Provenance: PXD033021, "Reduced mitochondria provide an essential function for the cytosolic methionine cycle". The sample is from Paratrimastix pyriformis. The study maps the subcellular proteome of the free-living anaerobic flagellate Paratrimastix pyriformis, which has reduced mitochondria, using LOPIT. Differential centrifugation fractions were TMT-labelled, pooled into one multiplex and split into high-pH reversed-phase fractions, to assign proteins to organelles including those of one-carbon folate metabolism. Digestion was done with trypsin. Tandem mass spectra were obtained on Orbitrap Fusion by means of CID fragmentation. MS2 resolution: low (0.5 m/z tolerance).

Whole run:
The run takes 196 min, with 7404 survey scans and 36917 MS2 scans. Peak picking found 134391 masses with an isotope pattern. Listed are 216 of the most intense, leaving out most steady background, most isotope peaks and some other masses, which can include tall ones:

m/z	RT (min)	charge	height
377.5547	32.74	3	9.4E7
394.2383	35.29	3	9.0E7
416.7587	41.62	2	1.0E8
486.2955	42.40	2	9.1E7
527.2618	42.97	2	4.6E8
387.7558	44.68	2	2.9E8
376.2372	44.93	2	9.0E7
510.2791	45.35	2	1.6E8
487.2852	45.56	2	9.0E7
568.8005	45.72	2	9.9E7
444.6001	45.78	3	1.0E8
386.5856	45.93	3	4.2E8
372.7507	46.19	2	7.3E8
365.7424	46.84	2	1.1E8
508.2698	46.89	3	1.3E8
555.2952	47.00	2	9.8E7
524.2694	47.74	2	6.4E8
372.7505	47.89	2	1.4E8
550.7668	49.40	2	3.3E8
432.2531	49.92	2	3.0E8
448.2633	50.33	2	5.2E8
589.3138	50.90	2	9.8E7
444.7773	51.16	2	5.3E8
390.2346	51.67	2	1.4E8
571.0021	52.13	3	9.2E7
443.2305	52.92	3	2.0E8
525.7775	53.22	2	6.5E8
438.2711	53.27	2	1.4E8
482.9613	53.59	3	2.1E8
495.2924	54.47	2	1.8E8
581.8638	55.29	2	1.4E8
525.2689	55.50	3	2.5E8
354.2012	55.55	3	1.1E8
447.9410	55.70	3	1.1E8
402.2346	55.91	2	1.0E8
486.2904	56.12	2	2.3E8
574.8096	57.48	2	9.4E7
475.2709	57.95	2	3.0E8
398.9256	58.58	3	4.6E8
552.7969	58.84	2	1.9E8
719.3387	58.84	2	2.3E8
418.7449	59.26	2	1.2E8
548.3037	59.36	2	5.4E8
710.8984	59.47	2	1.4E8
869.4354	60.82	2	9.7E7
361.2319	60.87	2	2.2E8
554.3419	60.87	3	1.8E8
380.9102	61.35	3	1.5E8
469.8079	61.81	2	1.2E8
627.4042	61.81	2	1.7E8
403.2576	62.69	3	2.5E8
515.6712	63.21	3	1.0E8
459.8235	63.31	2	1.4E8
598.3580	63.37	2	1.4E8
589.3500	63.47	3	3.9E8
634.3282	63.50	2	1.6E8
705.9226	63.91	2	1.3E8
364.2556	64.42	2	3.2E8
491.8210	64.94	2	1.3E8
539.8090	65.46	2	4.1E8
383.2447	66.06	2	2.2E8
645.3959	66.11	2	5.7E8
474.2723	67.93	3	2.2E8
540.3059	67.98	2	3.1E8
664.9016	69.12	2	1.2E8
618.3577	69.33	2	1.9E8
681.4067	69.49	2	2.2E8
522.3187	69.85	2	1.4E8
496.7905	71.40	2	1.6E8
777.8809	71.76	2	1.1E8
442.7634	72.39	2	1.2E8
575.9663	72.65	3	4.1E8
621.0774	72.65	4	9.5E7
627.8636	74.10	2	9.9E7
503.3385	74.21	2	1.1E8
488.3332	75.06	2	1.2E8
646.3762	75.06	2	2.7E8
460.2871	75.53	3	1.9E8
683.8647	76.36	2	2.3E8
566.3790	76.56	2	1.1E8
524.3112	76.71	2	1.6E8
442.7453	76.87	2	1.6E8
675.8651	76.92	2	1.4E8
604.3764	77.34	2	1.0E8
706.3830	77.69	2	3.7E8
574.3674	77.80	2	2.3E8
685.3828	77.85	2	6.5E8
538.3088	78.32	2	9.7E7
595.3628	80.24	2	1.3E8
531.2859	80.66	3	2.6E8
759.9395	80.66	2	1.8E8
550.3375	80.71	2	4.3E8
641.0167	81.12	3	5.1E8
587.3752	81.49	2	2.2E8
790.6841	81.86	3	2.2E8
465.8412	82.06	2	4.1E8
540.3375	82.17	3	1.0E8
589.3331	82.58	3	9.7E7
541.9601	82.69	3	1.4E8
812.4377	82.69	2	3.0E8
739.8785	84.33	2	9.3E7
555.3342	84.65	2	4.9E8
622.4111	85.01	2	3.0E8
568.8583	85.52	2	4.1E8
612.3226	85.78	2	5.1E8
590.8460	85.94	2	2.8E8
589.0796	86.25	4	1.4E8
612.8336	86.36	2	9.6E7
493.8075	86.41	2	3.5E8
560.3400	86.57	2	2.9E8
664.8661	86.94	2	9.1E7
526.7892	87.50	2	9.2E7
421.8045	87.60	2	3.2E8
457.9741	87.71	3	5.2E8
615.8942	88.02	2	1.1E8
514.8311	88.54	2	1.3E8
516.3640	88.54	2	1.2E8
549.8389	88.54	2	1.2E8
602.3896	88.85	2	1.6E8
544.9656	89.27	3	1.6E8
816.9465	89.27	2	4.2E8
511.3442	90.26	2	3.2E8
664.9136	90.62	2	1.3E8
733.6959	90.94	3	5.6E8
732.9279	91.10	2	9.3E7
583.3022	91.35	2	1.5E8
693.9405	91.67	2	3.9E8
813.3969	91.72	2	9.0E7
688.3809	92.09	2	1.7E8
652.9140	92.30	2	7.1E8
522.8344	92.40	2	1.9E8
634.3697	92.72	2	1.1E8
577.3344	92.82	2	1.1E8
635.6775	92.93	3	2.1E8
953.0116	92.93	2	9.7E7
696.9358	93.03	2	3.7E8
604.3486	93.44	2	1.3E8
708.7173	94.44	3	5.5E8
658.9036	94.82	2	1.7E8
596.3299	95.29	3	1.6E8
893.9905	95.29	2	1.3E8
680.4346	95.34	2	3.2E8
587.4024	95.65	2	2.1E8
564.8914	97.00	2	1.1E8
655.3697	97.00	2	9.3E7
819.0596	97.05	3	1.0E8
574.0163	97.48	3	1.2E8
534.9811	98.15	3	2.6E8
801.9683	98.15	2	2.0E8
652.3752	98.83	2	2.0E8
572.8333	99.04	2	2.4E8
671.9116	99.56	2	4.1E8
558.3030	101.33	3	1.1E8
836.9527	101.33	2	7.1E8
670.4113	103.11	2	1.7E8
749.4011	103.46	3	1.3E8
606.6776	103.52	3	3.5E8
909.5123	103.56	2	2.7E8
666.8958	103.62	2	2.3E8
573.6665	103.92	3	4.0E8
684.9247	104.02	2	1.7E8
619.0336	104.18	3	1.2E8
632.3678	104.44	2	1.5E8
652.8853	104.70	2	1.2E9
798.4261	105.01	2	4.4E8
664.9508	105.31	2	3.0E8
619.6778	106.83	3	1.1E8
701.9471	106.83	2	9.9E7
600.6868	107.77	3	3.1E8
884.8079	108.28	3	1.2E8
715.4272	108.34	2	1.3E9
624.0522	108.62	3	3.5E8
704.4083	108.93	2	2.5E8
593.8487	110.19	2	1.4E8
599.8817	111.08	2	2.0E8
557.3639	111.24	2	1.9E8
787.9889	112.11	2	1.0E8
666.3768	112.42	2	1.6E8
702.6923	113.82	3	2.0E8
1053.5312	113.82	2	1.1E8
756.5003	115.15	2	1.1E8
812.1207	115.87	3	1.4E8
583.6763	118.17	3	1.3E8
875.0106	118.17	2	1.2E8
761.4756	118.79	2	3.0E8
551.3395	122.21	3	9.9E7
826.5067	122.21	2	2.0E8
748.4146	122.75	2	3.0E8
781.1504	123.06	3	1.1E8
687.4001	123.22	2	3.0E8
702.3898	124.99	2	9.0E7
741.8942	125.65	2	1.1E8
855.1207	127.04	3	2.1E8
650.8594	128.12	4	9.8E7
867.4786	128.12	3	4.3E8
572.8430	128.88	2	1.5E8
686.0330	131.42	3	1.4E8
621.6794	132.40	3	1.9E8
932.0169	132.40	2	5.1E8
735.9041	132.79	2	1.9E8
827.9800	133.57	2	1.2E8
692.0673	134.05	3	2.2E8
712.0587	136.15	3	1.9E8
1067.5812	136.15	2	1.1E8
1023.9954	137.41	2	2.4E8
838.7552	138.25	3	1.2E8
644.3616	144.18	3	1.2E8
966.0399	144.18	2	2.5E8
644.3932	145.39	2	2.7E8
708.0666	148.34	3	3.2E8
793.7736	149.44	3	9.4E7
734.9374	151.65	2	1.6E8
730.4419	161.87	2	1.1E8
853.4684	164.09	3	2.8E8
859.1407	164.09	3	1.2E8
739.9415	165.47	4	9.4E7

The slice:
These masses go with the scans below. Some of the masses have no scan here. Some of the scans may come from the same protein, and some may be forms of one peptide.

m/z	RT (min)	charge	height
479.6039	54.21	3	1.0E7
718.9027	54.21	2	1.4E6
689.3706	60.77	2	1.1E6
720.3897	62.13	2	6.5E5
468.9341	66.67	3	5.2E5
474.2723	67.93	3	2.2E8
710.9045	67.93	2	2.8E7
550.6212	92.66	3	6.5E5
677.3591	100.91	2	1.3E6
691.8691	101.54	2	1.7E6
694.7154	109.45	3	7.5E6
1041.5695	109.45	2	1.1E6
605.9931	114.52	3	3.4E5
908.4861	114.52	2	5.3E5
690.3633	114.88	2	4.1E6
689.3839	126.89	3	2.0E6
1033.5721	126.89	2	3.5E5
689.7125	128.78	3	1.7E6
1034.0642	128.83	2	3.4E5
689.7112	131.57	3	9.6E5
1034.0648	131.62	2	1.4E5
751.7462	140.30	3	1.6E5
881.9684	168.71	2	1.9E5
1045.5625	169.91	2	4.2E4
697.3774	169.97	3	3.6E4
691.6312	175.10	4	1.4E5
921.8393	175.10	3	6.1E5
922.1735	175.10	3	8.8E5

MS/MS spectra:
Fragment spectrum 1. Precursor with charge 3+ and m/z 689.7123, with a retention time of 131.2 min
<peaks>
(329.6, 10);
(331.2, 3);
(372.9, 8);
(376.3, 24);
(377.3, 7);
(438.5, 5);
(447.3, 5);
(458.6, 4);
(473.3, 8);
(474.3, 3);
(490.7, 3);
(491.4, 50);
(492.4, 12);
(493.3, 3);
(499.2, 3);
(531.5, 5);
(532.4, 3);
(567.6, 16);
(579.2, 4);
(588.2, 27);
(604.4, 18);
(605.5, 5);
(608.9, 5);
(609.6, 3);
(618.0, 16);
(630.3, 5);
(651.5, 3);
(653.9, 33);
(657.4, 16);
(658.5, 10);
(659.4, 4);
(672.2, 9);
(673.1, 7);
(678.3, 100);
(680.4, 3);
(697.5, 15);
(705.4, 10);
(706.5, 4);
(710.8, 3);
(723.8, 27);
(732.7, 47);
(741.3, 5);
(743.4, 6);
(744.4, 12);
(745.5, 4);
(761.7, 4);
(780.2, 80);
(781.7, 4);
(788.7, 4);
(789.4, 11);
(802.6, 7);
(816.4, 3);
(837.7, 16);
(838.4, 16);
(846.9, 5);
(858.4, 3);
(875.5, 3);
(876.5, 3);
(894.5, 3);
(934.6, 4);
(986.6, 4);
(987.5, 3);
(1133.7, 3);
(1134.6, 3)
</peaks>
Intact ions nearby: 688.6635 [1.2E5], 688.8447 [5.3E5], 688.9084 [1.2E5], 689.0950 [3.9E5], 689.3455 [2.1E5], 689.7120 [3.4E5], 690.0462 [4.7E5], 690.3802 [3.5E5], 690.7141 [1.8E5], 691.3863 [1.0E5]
Peak identities: b12-H2O^2+ = 780.2; y2 = 491.4; b11^2+ = 732.7; y9-H2O^2+ = 653.9; y1 = 376.3; y3 = 604.4; b9^2+ = 618.0; b8^2+ = 567.6; b13-H2O^2+ = 837.7; y2 M+1 = 492.4; b12^2+ = 789.4; y4 = 705.4; y2-H2O = 473.3; y1 M+1 = 377.3; b5 = 743.4; b4 = 630.3; y6 = 934.6; y4 M+1 = 706.5; b7 = 986.6; b8 = 1133.7; b1 = 331.2; b3 = 499.2; b6 = 858.4; b7 M+1 = 987.5
Leading candidate: (tmt)-TPAMIN(deam)QFTQTLDK(tmt)
Confidence: 0.90
From: 60S ribosomal protein L7a (PAPYR_7921, Q3SAE0)

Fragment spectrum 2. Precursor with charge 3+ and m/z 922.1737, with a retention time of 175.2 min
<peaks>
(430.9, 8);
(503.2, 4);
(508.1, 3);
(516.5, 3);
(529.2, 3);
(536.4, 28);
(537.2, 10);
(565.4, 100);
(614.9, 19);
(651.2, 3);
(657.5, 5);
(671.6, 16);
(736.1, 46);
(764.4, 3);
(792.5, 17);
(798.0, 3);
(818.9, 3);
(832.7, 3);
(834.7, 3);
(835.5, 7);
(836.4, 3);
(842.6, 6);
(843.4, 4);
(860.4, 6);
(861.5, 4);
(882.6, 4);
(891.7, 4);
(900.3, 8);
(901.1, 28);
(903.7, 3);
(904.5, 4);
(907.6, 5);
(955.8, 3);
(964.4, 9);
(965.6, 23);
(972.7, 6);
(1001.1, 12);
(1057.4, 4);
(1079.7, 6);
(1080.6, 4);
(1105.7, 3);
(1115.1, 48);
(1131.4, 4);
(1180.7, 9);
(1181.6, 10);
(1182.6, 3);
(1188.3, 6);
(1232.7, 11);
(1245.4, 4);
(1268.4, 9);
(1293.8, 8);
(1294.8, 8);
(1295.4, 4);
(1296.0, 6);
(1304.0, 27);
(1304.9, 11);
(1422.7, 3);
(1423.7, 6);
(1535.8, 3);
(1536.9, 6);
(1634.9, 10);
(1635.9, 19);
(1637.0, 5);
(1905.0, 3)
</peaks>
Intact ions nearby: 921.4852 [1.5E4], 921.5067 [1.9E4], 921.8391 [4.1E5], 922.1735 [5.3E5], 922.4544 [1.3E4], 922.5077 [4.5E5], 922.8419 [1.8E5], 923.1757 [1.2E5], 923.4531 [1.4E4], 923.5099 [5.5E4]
Peak identities: b7^2+ = 565.4; b10^2+ = 736.1; y4 = 536.4; b8^2+ = 614.9; b11^2+ = 792.5; b9^2+ = 671.6; y14 = 1634.9; y4 M+1 = 537.2; y8 = 964.4; y10 = 1180.7; b13^2+ = 900.3; b4^2+ = 430.9; y11 = 1293.8; y7 = 835.5; y9 = 1079.7; b4-H2O = 842.6; y9 M+1 = 1080.6; b13-H2O^2+ = 891.7; b3 = 503.2; b20^2+ = 1295.4; b16^2+ = 1057.4; b4-H2O M+1 = 843.4; y18^2+ = 1131.4; y13 = 1535.8; y12 = 1422.7; b17-H2O^2+ = 1105.7; y7 M+1 = 836.4; b6^2+ = 508.1; y6 = 764.4
Leading candidate: (tmt)-AAMK(tmt)PGDVLELTDEALDFLTR at M+1
Confidence: 0.99
From: Mitochondrial Rho GTPase 1 (PAPYR_2826, A0ABQ8UR30)

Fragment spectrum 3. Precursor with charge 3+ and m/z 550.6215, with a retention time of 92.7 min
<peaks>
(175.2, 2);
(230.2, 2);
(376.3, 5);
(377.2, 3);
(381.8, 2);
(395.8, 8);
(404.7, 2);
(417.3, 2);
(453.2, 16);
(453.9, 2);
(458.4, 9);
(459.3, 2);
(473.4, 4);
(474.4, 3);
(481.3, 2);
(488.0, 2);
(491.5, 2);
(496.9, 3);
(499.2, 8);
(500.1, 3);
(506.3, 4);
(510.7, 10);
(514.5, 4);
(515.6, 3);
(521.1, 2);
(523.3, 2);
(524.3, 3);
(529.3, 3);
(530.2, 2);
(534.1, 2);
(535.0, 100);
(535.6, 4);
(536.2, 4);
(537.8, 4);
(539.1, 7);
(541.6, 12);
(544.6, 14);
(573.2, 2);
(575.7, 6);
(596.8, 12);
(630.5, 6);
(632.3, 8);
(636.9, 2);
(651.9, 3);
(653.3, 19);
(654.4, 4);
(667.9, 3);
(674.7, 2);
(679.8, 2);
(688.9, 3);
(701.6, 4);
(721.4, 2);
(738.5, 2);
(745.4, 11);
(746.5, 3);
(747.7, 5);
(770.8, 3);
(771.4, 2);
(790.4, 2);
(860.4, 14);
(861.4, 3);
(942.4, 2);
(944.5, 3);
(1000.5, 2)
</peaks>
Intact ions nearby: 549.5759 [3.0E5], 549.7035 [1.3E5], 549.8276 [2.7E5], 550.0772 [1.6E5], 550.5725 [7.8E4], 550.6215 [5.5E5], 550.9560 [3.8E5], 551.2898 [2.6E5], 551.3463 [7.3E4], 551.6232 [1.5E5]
Peak identities: b3 = 653.3; b5^2+ = 453.2; parent-H2O^3+ = 544.6; y8 = 860.4; b8^2+ = 596.8; y7 = 745.4; b6^2+ = 510.7; y4 = 458.4; b4^2+ = 395.8; y9^2+ = 499.2; b9^2+ = 632.3; y6 = 630.5; b3 M+1 = 654.4; b2 = 506.3; b10^2+ = 688.9; y7 M+1 = 746.5; y8 M+1 = 861.4; b4 = 790.4; y4 M+1 = 459.3
Leading candidate: (tmt)-YLFHDDGDALVR
Confidence: 0.99
From: DUF2428 domain-containing protein (PAPYR_1217, A0ABQ8UUE0)

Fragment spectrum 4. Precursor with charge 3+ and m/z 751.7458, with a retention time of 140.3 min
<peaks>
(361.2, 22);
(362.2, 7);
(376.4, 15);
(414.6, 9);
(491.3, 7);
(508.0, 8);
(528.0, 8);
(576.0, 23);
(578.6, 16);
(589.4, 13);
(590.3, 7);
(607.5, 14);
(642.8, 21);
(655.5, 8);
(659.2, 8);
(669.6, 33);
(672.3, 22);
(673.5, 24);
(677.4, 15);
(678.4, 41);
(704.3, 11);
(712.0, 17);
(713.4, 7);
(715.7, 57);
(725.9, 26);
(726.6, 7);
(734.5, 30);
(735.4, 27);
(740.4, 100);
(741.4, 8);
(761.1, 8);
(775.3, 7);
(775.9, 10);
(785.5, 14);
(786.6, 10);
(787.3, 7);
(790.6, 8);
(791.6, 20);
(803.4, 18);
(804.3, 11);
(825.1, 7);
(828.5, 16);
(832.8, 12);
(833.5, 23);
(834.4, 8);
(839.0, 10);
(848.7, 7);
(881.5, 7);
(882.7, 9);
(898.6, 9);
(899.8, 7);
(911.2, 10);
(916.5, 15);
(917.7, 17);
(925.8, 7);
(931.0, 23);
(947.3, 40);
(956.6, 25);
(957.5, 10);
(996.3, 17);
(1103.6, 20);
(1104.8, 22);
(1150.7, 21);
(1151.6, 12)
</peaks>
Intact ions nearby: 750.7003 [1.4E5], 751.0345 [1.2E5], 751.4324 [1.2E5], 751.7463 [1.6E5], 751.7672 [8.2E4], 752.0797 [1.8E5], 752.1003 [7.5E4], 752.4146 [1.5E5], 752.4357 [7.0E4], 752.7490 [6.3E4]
Peak identities: b15^2+ = 947.3; b10^2+ = 669.6; b11^2+ = 725.9; b7 = 956.6; y9^2+ = 576.0; y2 = 361.2; y9 = 1150.7; b8 = 1103.6; y6 = 803.4; b6 = 828.5; y7 = 916.5; y4 = 589.4; y9 M+1 = 1151.6; y6 M+1 = 804.3; y5 = 704.3; b7 M+1 = 957.5; b14^2+ = 882.7; y11^2+ = 713.4; y2 M+1 = 362.2
Leading candidate: (tmt)-ISEVGLQFPHIVDVEWR
Confidence: 0.99
From: COMM domain-containing protein 3 (PAPYR_2186, A0ABQ8UVI6)

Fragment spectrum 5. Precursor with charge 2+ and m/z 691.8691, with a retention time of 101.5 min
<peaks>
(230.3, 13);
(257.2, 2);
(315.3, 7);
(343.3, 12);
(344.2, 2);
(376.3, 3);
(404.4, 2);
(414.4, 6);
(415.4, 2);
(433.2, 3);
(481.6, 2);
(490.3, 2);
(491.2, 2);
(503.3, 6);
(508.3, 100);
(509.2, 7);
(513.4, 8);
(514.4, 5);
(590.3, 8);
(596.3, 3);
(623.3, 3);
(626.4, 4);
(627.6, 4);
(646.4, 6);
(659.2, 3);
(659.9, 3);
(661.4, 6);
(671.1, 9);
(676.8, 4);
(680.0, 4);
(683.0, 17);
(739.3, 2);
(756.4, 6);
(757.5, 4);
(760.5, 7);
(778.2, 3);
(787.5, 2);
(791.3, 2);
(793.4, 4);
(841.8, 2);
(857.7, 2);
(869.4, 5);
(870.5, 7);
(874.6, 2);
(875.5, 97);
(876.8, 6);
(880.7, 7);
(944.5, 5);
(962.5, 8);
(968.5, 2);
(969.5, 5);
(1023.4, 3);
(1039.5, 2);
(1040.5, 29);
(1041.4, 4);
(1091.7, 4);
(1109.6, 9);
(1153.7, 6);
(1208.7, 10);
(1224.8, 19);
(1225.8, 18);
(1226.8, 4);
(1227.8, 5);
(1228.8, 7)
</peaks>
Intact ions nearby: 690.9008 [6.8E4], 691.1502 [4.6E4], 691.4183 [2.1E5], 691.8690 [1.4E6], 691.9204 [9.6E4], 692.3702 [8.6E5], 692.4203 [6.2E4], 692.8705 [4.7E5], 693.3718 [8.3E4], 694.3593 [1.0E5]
Peak identities: y4 = 508.3; b6 = 875.5; y9 = 1040.5; parent-H2O^2+ = 683.0; b1 = 343.3; b9 = 1208.7; b8 = 1109.6; b7 = 962.5; b3 = 590.3; a1 = 315.3; b5 = 760.5; y4 M+1 = 509.2; a4 = 661.4; b2 = 503.3; b7-H2O = 944.5; y7 = 793.4; y9 M+1 = 1041.4; y5 = 623.3; y9-NH3 = 1023.4; y2-NH3 = 257.2; y4-H2O = 490.3
Leading candidate: (tmt)-IC(cam)SVADSFVR
Confidence: 0.99
From: Uncharacterized protein (PAPYR_3501, A0ABQ8UQY1)

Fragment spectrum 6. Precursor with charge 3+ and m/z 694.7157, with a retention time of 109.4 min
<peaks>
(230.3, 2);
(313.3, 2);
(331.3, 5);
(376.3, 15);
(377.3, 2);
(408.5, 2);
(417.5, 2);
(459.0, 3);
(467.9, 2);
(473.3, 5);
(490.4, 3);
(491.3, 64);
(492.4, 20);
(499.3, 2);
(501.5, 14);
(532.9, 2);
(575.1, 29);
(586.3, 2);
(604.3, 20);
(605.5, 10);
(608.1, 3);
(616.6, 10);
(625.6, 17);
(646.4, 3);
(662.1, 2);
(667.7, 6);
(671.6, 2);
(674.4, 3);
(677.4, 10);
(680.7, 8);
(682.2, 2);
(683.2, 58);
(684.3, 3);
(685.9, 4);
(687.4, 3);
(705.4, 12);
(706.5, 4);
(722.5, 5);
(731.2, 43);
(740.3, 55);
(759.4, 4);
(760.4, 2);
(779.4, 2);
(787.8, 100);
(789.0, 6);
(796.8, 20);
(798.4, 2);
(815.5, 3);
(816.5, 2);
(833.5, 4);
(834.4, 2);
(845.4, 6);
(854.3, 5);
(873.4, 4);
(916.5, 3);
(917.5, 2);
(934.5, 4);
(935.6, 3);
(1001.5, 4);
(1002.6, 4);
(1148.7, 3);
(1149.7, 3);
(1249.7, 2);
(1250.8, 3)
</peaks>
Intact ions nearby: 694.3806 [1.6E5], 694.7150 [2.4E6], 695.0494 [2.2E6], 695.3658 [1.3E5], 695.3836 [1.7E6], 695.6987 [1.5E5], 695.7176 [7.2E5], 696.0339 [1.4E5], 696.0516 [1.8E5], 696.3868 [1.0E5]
Against scan 1, the neutral mass is about 15.01 Da heavier. Shared peaks include scan 1's b1, b3, y1, y2, y3, y4 and y6. Moved by the same mass, divided by the ion's charge: scan 1's b6 to 873.4, b7 to 1001.5, b8 to 1148.7, b8^2+ to 575.1, b9^2+ to 625.6.
Peak identities: b12-H2O^2+ = 787.8; y2 = 491.3; b11^2+ = 740.3; b11-H2O^2+ = 731.2; b8^2+ = 575.1; b12^2+ = 796.8; y3 = 604.3; y2 M+1 = 492.4; b9^2+ = 625.6; y1 = 376.3; b7^2+ = 501.5; y4 = 705.4; b9-H2O^2+ = 616.6; b10-H2O^2+ = 680.7; b1 = 331.3; y2-H2O = 473.3; b5 = 759.4; b7 = 1001.5; y4 M+1 = 706.5; y6 = 934.5; y5 = 833.5; b6 = 873.4; y6-H2O = 916.5; y5-H2O = 815.5; b4 = 646.4; b8 = 1148.7; y4-H2O = 687.4; y1 M+1 = 377.3; y6^2+ = 467.9; b9 = 1249.7; y3-H2O = 586.3; y5 M+1 = 834.4; b5 M+1 = 760.4; b3 = 499.3
Leading candidate: (tmt)-TPAM(ox)INQFTQTLDK(tmt)
Confidence: 0.99
From: 60S ribosomal protein L7a (PAPYR_7921, Q3SAE0)

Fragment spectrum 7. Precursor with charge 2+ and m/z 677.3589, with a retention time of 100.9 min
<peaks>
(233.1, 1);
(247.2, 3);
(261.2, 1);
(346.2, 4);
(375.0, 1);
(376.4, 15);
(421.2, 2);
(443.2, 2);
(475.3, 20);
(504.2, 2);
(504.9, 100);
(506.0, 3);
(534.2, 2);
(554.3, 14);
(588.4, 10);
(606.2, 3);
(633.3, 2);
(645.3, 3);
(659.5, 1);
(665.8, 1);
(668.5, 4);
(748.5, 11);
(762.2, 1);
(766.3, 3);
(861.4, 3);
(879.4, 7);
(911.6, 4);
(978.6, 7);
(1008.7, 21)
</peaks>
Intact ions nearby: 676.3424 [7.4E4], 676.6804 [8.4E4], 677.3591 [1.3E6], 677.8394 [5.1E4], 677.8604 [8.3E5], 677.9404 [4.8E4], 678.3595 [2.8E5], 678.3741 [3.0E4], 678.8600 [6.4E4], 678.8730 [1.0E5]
Peak identities: y6^2+ = 504.9; y6 = 1008.7; y2 = 475.3; y1 = 376.4; y7^2+ = 554.3; y4 = 748.5; y3 = 588.4; b8 = 978.6; b7 = 879.4; b3 = 346.2; parent-H2O^2+ = 668.5; y5 = 911.6; b2 = 247.2; b6 = 766.3; b5 = 606.2; b7-H2O = 861.4; b4 = 443.2
Leading candidate: MDVPYC(cam)IVK(tmt)
Confidence: 0.99
From: 60S ribosomal protein L7a (PAPYR_7921, Q3SAE0)

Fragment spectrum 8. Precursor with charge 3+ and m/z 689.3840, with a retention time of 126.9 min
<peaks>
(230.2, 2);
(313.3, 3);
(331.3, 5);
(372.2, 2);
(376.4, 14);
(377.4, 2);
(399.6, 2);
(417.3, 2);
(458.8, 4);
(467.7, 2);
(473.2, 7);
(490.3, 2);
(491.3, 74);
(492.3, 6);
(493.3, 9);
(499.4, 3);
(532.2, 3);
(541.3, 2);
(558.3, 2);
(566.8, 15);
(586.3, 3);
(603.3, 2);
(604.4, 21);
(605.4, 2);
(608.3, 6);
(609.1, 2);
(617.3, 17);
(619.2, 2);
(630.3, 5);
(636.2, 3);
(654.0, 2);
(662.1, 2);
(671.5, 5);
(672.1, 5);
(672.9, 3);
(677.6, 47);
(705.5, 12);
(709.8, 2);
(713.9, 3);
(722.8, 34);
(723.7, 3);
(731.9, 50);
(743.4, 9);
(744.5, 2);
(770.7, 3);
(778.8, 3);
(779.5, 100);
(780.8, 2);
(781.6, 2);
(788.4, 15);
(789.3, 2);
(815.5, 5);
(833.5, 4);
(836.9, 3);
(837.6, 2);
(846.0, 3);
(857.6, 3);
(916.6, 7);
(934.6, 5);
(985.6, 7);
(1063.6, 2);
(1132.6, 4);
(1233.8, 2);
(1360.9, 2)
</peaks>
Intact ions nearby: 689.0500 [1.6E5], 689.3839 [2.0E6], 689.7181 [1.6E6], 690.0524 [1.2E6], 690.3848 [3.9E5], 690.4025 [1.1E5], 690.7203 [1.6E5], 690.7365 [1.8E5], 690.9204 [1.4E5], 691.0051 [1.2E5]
Relative to scan 1, this peptide measures about 0.98 Da lighter. Shared peaks include that scan's b3, b4, b5, y1, y2, y3, y4 and y6.
Peak identities: b12-H2O^2+ = 779.5; y2 = 491.3; b11^2+ = 731.9; b11-H2O^2+ = 722.8; y3 = 604.4; b9^2+ = 617.3; b8^2+ = 566.8; b12^2+ = 788.4; y1 = 376.4; y4 = 705.5; b7^2+ = 493.3; b5 = 743.4; y6-H2O = 916.6; b7 = 985.6; y2 M+1 = 492.3; b4 = 630.3; y6 = 934.6; b1 = 331.3; y5-H2O = 815.5; y5 = 833.5; b8 = 1132.6; b6 = 857.6; y3-H2O = 586.3; b13^2+ = 846.0; b3 = 499.4; b9 = 1233.8; y1 M+1 = 377.4; b5 M+1 = 744.5
Leading candidate: (tmt)-TPAMINQFTQTLDK(tmt)
Confidence: 0.99
From: 60S ribosomal protein L7a (PAPYR_7921, Q3SAE0)

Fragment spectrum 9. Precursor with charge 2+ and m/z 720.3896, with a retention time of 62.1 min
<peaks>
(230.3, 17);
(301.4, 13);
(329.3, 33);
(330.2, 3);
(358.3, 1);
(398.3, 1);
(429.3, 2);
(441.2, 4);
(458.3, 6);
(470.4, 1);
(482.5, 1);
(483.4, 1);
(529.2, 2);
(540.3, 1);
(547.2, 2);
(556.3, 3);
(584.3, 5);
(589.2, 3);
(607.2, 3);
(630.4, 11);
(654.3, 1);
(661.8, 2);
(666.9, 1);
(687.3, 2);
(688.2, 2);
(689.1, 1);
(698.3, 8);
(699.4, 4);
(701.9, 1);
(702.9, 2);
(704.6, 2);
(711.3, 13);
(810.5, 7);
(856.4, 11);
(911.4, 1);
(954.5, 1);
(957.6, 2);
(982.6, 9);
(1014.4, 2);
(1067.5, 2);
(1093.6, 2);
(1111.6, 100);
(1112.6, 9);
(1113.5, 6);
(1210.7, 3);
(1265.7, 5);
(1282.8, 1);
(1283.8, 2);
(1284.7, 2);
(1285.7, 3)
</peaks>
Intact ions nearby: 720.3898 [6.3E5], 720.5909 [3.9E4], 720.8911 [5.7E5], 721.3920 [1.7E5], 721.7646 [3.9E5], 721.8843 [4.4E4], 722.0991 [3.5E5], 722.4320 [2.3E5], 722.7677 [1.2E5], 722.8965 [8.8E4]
Peak identities: y11 = 1111.6; b1 = 329.3; a1 = 301.4; parent-H2O^2+ = 711.3; y6 = 630.4; y8 = 856.4; y11 M+1 = 1112.6; b8 = 982.6; b6 = 810.5; y4 = 458.3; b4 = 584.3; b11 = 1265.7; y4-NH3 = 441.2
Leading candidate: (tmt)-VPGTPETAPGER
Confidence: 0.99
From: DUF2428 domain-containing protein (PAPYR_1217, A0ABQ8UUE0)

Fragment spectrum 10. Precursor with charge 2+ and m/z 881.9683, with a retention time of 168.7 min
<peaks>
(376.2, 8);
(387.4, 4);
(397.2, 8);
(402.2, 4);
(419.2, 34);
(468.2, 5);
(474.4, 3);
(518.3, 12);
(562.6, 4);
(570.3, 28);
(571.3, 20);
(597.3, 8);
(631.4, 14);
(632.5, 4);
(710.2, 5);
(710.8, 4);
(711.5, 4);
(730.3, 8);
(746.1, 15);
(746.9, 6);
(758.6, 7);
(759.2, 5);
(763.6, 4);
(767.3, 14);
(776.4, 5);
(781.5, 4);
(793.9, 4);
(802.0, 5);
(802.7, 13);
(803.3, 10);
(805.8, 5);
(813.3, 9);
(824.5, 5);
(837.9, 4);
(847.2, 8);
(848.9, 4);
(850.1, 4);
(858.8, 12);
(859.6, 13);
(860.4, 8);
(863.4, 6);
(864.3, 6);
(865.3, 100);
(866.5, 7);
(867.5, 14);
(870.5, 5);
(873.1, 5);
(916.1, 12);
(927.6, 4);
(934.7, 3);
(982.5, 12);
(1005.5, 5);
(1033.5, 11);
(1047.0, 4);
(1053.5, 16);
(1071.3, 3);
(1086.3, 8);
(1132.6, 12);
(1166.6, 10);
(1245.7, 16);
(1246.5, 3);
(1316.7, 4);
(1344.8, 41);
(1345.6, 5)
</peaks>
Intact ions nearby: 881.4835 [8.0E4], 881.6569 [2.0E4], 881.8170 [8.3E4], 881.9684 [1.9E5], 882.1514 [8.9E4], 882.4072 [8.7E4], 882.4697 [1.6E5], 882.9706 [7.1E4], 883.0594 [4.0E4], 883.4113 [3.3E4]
Peak identities: none made
Leading candidate: unidentified

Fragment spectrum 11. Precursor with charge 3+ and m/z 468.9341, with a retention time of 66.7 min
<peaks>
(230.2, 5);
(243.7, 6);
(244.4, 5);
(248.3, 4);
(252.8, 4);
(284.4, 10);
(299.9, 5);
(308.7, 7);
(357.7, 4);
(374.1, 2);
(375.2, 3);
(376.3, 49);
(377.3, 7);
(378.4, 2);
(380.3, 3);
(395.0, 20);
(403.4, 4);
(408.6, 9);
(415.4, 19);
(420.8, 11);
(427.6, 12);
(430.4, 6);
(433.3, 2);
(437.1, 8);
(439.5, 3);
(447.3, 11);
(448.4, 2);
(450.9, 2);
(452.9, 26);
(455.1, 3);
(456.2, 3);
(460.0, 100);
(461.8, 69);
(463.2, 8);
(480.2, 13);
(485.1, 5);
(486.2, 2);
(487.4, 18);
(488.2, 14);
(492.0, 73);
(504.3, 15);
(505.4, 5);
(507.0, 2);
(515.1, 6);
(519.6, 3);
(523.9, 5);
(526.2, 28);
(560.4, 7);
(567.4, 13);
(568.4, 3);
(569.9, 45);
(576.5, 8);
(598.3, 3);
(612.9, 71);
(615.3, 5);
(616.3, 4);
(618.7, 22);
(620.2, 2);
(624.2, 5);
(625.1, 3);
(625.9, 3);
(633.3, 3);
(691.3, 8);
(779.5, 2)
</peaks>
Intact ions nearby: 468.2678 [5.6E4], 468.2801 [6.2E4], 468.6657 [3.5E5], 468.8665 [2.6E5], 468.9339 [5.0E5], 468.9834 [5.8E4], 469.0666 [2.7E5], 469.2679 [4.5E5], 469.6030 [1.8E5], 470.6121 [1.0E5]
Peak identities: y5^2+ = 460.0; y1 = 376.3; b2 or y2-NH3 = 487.4; y2 = 504.3; y1 M+1 = 377.3; y2 M+1 = 505.4
Leading candidate: (tmt)-QEEERQK(tmt)
Confidence: 0.55
From: DDRGK domain (PAPYR_3674, A0ABQ8UM71), if the peptide is right

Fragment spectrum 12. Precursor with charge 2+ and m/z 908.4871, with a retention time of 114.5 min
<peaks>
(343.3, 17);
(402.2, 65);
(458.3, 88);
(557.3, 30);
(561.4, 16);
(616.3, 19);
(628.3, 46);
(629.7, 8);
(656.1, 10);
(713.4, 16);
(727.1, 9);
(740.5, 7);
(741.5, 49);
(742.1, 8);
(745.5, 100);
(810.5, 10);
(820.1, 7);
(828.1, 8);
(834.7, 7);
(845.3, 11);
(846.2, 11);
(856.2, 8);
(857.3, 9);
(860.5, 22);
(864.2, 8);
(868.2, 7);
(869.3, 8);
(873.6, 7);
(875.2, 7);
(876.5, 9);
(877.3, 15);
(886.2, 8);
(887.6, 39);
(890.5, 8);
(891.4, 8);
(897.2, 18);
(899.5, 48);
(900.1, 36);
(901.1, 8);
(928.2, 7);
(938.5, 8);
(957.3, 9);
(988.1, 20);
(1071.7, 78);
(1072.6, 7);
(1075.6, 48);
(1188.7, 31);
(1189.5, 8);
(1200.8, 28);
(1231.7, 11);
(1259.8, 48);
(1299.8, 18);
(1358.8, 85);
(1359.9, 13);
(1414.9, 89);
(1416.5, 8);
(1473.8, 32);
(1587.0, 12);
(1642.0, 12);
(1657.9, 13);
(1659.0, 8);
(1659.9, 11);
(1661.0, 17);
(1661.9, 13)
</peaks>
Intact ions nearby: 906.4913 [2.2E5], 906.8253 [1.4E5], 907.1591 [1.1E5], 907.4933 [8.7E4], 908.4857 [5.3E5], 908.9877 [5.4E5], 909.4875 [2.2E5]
Peak identities: y6 = 745.5; b11 = 1414.9; b2 = 458.3; y12 = 1358.8; b8 = 1071.7; y3 = 402.2; b5 = 741.5; parent-H2O^2+ = 899.5; y11 = 1259.8; y9 = 1075.6; b4 = 628.3; y13 = 1473.8; y10 = 1188.7; b3 = 557.3; b9 = 1200.8; y7 = 860.5; y5 = 616.3; b10 = 1299.8; b1 = 343.3; a5 = 713.4; y12 M+1 = 1359.9; b13 = 1642.0; b6-H2O = 810.5; b7-H2O = 938.5; y10 M+1 = 1189.5; b8 M+1 = 1072.6
Leading candidate: (tmt)-IDVALSQDEVDLNR
Confidence: 0.99
From: Cap-specific mRNA (nucleoside-2'-O-)-methyltransferase 1 (PAPYR_2404, A0ABQ8UQB3)

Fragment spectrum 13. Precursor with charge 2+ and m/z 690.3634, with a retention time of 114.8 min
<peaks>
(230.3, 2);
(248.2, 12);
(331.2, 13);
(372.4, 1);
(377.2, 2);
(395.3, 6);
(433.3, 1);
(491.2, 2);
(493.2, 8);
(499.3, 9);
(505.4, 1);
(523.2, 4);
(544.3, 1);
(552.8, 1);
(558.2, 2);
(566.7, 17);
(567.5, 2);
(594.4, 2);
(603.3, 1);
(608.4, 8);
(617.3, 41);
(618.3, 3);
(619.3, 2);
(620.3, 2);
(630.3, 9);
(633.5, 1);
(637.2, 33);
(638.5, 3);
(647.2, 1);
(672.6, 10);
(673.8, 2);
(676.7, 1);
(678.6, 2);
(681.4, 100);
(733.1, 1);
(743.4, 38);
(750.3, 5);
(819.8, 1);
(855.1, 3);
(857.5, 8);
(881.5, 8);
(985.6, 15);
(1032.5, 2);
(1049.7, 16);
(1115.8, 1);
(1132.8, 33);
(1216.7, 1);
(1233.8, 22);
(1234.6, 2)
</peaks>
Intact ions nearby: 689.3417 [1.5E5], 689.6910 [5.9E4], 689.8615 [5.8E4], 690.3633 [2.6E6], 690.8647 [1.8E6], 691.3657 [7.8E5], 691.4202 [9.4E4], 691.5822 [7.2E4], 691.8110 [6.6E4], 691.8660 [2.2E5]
Compared with scan 8, this peptide measures about 686.42 Da lighter. Recurring here: scan 8's b1, b3, b4, b5, b6, b7, b8 and b9. Shifted by that mass: that scan's y6 to 248.2 (y2 here).
Peak identities: parent-H2O^2+ = 681.4; b5 = 743.4; y5 = 637.2; b8 = 1132.8; b9 = 1233.8; y9 = 1049.7; b7 = 985.6; b1 = 331.2; y2 = 248.2; b3 = 499.3; b4 = 630.3; b6 = 857.5; y7 = 881.5; y3 = 395.3; y6 = 750.3; y4 = 523.2; y3-H2O = 377.2; b9 M+1 = 1234.6
Leading candidate: (tmt)-TPAMINQFTQ
Confidence: 0.99
From: 60S ribosomal protein L7a (PAPYR_7921, Q3SAE0)

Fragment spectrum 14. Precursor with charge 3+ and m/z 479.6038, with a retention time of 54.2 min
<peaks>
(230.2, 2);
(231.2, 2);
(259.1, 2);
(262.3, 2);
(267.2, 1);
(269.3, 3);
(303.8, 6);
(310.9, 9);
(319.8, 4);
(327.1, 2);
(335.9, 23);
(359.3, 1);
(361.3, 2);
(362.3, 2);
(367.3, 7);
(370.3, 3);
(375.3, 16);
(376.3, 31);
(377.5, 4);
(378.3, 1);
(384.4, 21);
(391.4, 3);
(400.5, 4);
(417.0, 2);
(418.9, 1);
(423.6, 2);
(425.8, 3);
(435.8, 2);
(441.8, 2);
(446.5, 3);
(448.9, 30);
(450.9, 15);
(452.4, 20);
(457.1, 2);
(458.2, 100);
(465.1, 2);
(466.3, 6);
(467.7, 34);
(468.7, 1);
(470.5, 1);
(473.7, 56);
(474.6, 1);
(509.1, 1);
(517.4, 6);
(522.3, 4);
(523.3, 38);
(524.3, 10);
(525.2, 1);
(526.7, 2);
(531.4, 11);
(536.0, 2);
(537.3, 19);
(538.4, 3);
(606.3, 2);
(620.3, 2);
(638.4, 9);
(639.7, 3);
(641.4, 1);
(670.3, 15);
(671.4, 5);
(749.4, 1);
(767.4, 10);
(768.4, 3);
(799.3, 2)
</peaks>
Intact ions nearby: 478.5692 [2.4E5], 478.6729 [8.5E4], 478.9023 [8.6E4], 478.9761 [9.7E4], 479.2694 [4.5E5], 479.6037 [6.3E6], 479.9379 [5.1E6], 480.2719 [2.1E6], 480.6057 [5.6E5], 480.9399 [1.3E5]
Peak identities: b6^2+ = 458.2; parent-H2O^3+ = 473.7; y2 = 523.3; y1 = 376.3; b6-H2O^2+ = 448.9; y3^2+ = 335.9; b5^2+ = 384.4; b3 = 537.3; b5-H2O^2+ = 375.3; y3 = 670.3; y5^2+ = 450.9; b7^2+ = 531.4; y2 M+1 = 524.3; b5 = 767.4; b4 = 638.4; b4-H2O^2+ = 310.9; b1 = 367.3; b2 = 466.3; y3 M+1 = 671.4; y1 M+1 = 377.5; b7-H2O^2+ = 522.3; b4^2+ = 319.8; b3^2+ = 269.3; b3 M+1 = 538.4; b5 M+1 = 768.4; y4 = 799.3
Leading candidate: (tmt)-HVATEM(ox)FK(tmt)
Confidence: 0.99
From: 60S ribosomal protein L7a (PAPYR_7921, Q3SAE0)

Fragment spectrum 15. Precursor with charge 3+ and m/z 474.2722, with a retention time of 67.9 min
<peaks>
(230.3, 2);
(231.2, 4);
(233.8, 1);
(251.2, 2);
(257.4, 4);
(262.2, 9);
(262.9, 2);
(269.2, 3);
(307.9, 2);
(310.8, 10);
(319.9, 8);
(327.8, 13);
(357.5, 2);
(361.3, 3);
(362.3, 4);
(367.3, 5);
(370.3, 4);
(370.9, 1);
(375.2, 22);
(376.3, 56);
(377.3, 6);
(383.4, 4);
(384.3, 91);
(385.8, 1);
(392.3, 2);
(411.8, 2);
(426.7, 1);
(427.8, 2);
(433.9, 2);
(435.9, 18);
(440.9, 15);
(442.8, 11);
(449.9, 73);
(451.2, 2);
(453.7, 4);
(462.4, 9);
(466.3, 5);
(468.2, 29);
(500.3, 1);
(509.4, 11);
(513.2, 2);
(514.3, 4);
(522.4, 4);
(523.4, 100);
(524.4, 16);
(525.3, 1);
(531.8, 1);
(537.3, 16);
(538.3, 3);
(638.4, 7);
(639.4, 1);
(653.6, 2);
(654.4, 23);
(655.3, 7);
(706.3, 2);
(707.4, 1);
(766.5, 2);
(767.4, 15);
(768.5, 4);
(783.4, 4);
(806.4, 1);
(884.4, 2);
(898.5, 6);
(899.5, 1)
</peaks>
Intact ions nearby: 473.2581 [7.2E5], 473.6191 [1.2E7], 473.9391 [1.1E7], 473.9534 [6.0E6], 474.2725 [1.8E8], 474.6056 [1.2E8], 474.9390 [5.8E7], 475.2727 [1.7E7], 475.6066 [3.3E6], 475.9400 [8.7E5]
Relative to scan 14, the neutral mass is about 15.99 Da lighter. The peaks in common include that scan's b3, b3^2+, b4, b4^2+, b5, b5^2+, y1 and y2. Shifted by that mass, divided by the ion's charge: scan 14's b6^2+ to 449.9, y3 to 654.4, y3^2+ to 327.8, y4 to 783.4, y5^2+ to 442.8.
Peak identities: y2 = 523.4; b5^2+ = 384.3; b6^2+ = 449.9; y1 = 376.3; parent-H2O^3+ = 468.2; y3 = 654.4; b5-H2O^2+ = 375.2; y2 M+1 = 524.4; b3 = 537.3; b6-H2O^2+ = 440.9; b5 = 767.4; y3^2+ = 327.8; y5^2+ = 442.8; a3 = 509.4; b4-H2O^2+ = 310.8; y2^2+ = 262.2; b4^2+ = 319.9; y3 M+1 = 655.3; b4 = 638.4; b6 = 898.5; y1 M+1 = 377.3; b1 = 367.3; b2 = 466.3; b7-H2O^2+ = 514.3; b5 M+1 = 768.5; y4 = 783.4; b3^2+ = 269.2; b3 M+1 = 538.3; y4^2+ = 392.3; b6 M+1 = 899.5; b4 M+1 = 639.4
Leading candidate: (tmt)-HVATEMFK(tmt)
Confidence: 0.99
From: 60S ribosomal protein L7a (PAPYR_7921, Q3SAE0)

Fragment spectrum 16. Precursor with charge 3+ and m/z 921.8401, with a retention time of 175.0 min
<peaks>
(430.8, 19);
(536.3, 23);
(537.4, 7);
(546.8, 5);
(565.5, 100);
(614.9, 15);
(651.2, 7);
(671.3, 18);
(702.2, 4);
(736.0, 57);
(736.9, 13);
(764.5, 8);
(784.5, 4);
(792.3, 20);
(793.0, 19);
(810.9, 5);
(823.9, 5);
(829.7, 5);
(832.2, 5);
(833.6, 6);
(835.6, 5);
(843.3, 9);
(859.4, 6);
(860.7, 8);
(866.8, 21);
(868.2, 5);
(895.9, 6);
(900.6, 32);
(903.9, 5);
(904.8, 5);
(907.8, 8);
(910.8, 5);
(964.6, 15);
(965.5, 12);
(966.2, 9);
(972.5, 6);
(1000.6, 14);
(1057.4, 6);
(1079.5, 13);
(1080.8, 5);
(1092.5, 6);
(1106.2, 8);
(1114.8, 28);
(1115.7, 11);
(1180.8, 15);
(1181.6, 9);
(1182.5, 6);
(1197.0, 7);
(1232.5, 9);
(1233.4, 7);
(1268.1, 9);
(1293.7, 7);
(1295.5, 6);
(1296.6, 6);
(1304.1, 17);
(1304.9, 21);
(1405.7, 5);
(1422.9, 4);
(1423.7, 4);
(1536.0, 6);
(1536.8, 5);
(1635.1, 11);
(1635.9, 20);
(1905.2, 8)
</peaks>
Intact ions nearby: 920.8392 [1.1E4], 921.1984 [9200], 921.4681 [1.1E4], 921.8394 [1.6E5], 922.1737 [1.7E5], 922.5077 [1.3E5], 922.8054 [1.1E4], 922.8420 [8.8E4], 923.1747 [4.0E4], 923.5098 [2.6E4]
Peak identities: b7^2+ = 565.5; b10^2+ = 736.0; b13^2+ = 900.6; b17^2+ = 1114.8; y4 = 536.3; y15-H2O^2+ or y15-NH3^2+ = 866.8; b11^2+ or y19-H2O^3+ = 792.3; b4^2+ = 430.8; b9^2+ = 671.3; y10 = 1180.8; y8 = 964.6; b8^2+ = 614.9; b15^2+ = 1000.6; y9 = 1079.5; y14 = 1635.1; y20^2+ = 1232.5; y10 M+1 = 1181.6; b12^2+ = 843.3; y6 = 764.5; b4 = 860.7; y4 M+1 = 537.4; y5 = 651.2; y19^2+ = 1197.0; y11 = 1293.7; b20^2+ = 1295.5; b16^2+ = 1057.4; y13 = 1536.0; y7 = 835.6; y12-NH3 = 1405.7; y13 M+1 = 1536.8; y16^2+ = 903.9; y12 M+1 = 1423.7; y12 = 1422.9
Leading candidate: (tmt)-AAMK(tmt)PGDVLELTDEALDFLTR
Confidence: 0.99
From: Mitochondrial Rho GTPase 1 (PAPYR_2826, A0ABQ8UR30)

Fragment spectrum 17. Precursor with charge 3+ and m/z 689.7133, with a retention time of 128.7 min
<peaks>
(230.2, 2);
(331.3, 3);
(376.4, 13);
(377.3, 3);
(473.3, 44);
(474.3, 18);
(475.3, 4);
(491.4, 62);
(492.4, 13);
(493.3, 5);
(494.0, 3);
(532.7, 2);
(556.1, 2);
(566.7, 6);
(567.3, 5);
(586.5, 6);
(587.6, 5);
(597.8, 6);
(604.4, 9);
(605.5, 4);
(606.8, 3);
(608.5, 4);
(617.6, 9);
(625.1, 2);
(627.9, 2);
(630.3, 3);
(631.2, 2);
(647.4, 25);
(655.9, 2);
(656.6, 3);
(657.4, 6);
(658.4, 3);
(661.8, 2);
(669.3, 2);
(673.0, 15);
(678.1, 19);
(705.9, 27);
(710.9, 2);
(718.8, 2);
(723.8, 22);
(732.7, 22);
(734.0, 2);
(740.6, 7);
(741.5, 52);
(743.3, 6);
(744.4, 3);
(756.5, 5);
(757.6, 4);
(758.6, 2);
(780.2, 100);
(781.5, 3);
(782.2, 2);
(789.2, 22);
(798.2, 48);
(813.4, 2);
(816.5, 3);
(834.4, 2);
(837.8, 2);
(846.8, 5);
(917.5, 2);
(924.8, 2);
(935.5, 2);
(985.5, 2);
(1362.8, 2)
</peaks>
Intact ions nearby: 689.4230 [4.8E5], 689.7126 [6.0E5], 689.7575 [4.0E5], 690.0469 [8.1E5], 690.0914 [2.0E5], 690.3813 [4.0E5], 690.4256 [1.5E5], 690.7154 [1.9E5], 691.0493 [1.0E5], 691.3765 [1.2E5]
The same precursor as scan 1, but 3 min earlier. A modification may sit on another residue here, which would move the fragments between the two sites. Recurring here: that scan's b4, b5, b9^2+, b11^2+, b12^2+, y1, y2 and y3.
Peak identities: b12-H2O^2+ = 780.2; y2 = 491.4; y2-H2O = 473.3; b11-H2O^2+ = 723.8; b12^2+ = 789.2; b11^2+ = 732.7; y2-H2O M+1 = 474.3; b10-H2O^2+ = 673.0; y1 = 376.4; y2 M+1 = 492.4; b9^2+ = 617.6; y3 = 604.4; y3-H2O = 586.5; b5 = 743.3; y3 M+1 = 605.5; b9-H2O^2+ = 608.5; b5 M+1 = 744.4; y1 M+1 = 377.3; b1 = 331.3; b4 = 630.3; y5-H2O = 816.5; y6 = 935.5; b7 = 985.5; b10 = 1362.8; b4 M+1 = 631.2
Leading candidate: (tmt)-TPAMINQFTQ(deam)TLDK(tmt)
Confidence: 0.98
From: 60S ribosomal protein L7a (PAPYR_7921, Q3SAE0)

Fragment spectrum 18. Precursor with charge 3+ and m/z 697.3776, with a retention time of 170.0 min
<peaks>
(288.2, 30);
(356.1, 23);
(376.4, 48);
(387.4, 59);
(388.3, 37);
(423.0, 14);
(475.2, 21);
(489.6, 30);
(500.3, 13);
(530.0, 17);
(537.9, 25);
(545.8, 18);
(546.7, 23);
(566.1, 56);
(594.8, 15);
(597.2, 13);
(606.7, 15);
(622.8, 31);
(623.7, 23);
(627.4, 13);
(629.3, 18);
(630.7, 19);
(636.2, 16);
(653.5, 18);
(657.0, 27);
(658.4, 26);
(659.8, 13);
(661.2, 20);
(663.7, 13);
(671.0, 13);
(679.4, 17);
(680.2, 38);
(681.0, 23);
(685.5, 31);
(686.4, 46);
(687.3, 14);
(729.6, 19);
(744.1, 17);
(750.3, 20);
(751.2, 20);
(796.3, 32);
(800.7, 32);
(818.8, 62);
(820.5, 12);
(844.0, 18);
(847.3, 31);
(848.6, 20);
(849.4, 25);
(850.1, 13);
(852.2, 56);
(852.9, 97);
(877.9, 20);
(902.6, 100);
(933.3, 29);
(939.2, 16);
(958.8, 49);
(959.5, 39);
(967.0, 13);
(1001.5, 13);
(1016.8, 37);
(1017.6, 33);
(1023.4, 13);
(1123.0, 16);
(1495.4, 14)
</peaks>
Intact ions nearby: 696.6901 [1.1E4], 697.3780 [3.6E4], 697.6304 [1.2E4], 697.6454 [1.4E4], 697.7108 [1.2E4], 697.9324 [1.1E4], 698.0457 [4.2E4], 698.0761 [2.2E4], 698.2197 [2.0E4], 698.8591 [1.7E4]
Peak identities: y3 = 387.4; b13^2+ = 852.2; b9^2+ = 566.1; b15^2+ = 958.8; y5 = 686.4; y7 = 959.5; y8 = 1016.8; b12^2+ = 796.3; b10^2+ = 622.8; y2 = 288.2; y11^2+ = 658.4; b8^2+ = 537.9; y5 M+1 = 687.3; y4 = 500.3
Leading candidate: (tmt)-TDDVDSLVGLC(cam)WLVIR
Confidence: 0.90
From: DUF2428 domain-containing protein (PAPYR_1217, A0ABQ8UUE0)

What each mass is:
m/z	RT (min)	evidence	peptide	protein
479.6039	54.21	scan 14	(tmt)-HVATEM(ox)FK(tmt)	60S ribosomal protein L7a (Q3SAE0)
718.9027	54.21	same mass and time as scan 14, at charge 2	(tmt)-HVATEM(ox)FK(tmt)	60S ribosomal protein L7a (Q3SAE0)
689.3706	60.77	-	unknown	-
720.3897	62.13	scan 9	(tmt)-VPGTPETAPGER	DUF2428 domain-containing protein (A0ABQ8UUE0)
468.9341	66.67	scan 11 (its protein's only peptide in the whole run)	(tmt)-QEEERQK(tmt) (uncertain)	DDRGK domain (A0ABQ8UM71), if the peptide is right (rests on one peptide)
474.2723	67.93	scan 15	(tmt)-HVATEMFK(tmt)	60S ribosomal protein L7a (Q3SAE0)
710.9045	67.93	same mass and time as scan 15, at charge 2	(tmt)-HVATEMFK(tmt)	60S ribosomal protein L7a (Q3SAE0)
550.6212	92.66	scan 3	(tmt)-YLFHDDGDALVR	DUF2428 domain-containing protein (A0ABQ8UUE0)
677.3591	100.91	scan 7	MDVPYC(cam)IVK(tmt)	60S ribosomal protein L7a (Q3SAE0)
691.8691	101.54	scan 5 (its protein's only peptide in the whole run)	(tmt)-IC(cam)SVADSFVR	Uncharacterized protein (A0ABQ8UQY1) (rests on one peptide)
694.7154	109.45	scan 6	(tmt)-TPAM(ox)INQFTQTLDK(tmt)	60S ribosomal protein L7a (Q3SAE0)
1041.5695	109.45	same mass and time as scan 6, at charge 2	(tmt)-TPAM(ox)INQFTQTLDK(tmt)	60S ribosomal protein L7a (Q3SAE0)
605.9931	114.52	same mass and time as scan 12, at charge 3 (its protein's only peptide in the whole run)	(tmt)-IDVALSQDEVDLNR	Cap-specific mRNA (nucleoside-2'-O-)-methyltransferase 1 (A0ABQ8UQB3) (rests on one peptide)
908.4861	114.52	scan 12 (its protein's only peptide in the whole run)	(tmt)-IDVALSQDEVDLNR	Cap-specific mRNA (nucleoside-2'-O-)-methyltransferase 1 (A0ABQ8UQB3) (rests on one peptide)
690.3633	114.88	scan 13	(tmt)-TPAMINQFTQ	60S ribosomal protein L7a (Q3SAE0)
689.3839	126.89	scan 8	(tmt)-TPAMINQFTQTLDK(tmt)	60S ribosomal protein L7a (Q3SAE0)
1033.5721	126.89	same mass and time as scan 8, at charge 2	(tmt)-TPAMINQFTQTLDK(tmt)	60S ribosomal protein L7a (Q3SAE0)
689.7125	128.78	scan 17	(tmt)-TPAMINQFTQ(deam)TLDK(tmt)	60S ribosomal protein L7a (Q3SAE0)
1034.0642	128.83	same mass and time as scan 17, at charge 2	(tmt)-TPAMINQFTQ(deam)TLDK(tmt)	60S ribosomal protein L7a (Q3SAE0)
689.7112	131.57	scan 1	(tmt)-TPAMIN(deam)QFTQTLDK(tmt)	60S ribosomal protein L7a (Q3SAE0)
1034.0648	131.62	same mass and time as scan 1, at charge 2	(tmt)-TPAMIN(deam)QFTQTLDK(tmt)	60S ribosomal protein L7a (Q3SAE0)
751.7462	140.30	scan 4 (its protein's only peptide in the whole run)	(tmt)-ISEVGLQFPHIVDVEWR	COMM domain-containing protein 3 (A0ABQ8UVI6) (rests on one peptide)
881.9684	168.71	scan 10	unknown	-
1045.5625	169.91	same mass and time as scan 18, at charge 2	(tmt)-TDDVDSLVGLC(cam)WLVIR	DUF2428 domain-containing protein (A0ABQ8UUE0)
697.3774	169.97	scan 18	(tmt)-TDDVDSLVGLC(cam)WLVIR	DUF2428 domain-containing protein (A0ABQ8UUE0)
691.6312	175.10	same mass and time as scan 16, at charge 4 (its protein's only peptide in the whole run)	(tmt)-AAMK(tmt)PGDVLELTDEALDFLTR	Mitochondrial Rho GTPase 1 (A0ABQ8UR30) (rests on one peptide)
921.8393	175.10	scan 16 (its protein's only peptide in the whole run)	(tmt)-AAMK(tmt)PGDVLELTDEALDFLTR	Mitochondrial Rho GTPase 1 (A0ABQ8UR30) (rests on one peptide)
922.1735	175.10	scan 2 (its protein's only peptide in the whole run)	(tmt)-AAMK(tmt)PGDVLELTDEALDFLTR at M+1	Mitochondrial Rho GTPase 1 (A0ABQ8UR30) (rests on one peptide)

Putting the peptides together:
- Scans 1, 6, 7, 8, 13, 14, 15 and 17: 4 peptides of 60S ribosomal protein L7a (PAPYR_7921, Q3SAE0). These scans cover residues 76-97 and 177-185 of its 267 residues.
- Scans 3, 9 and 18: 3 peptides of DUF2428 domain-containing protein (PAPYR_1217, A0ABQ8UUE0). These scans cover residues 331-342, 447-462 and 699-710 of its 3139 residues.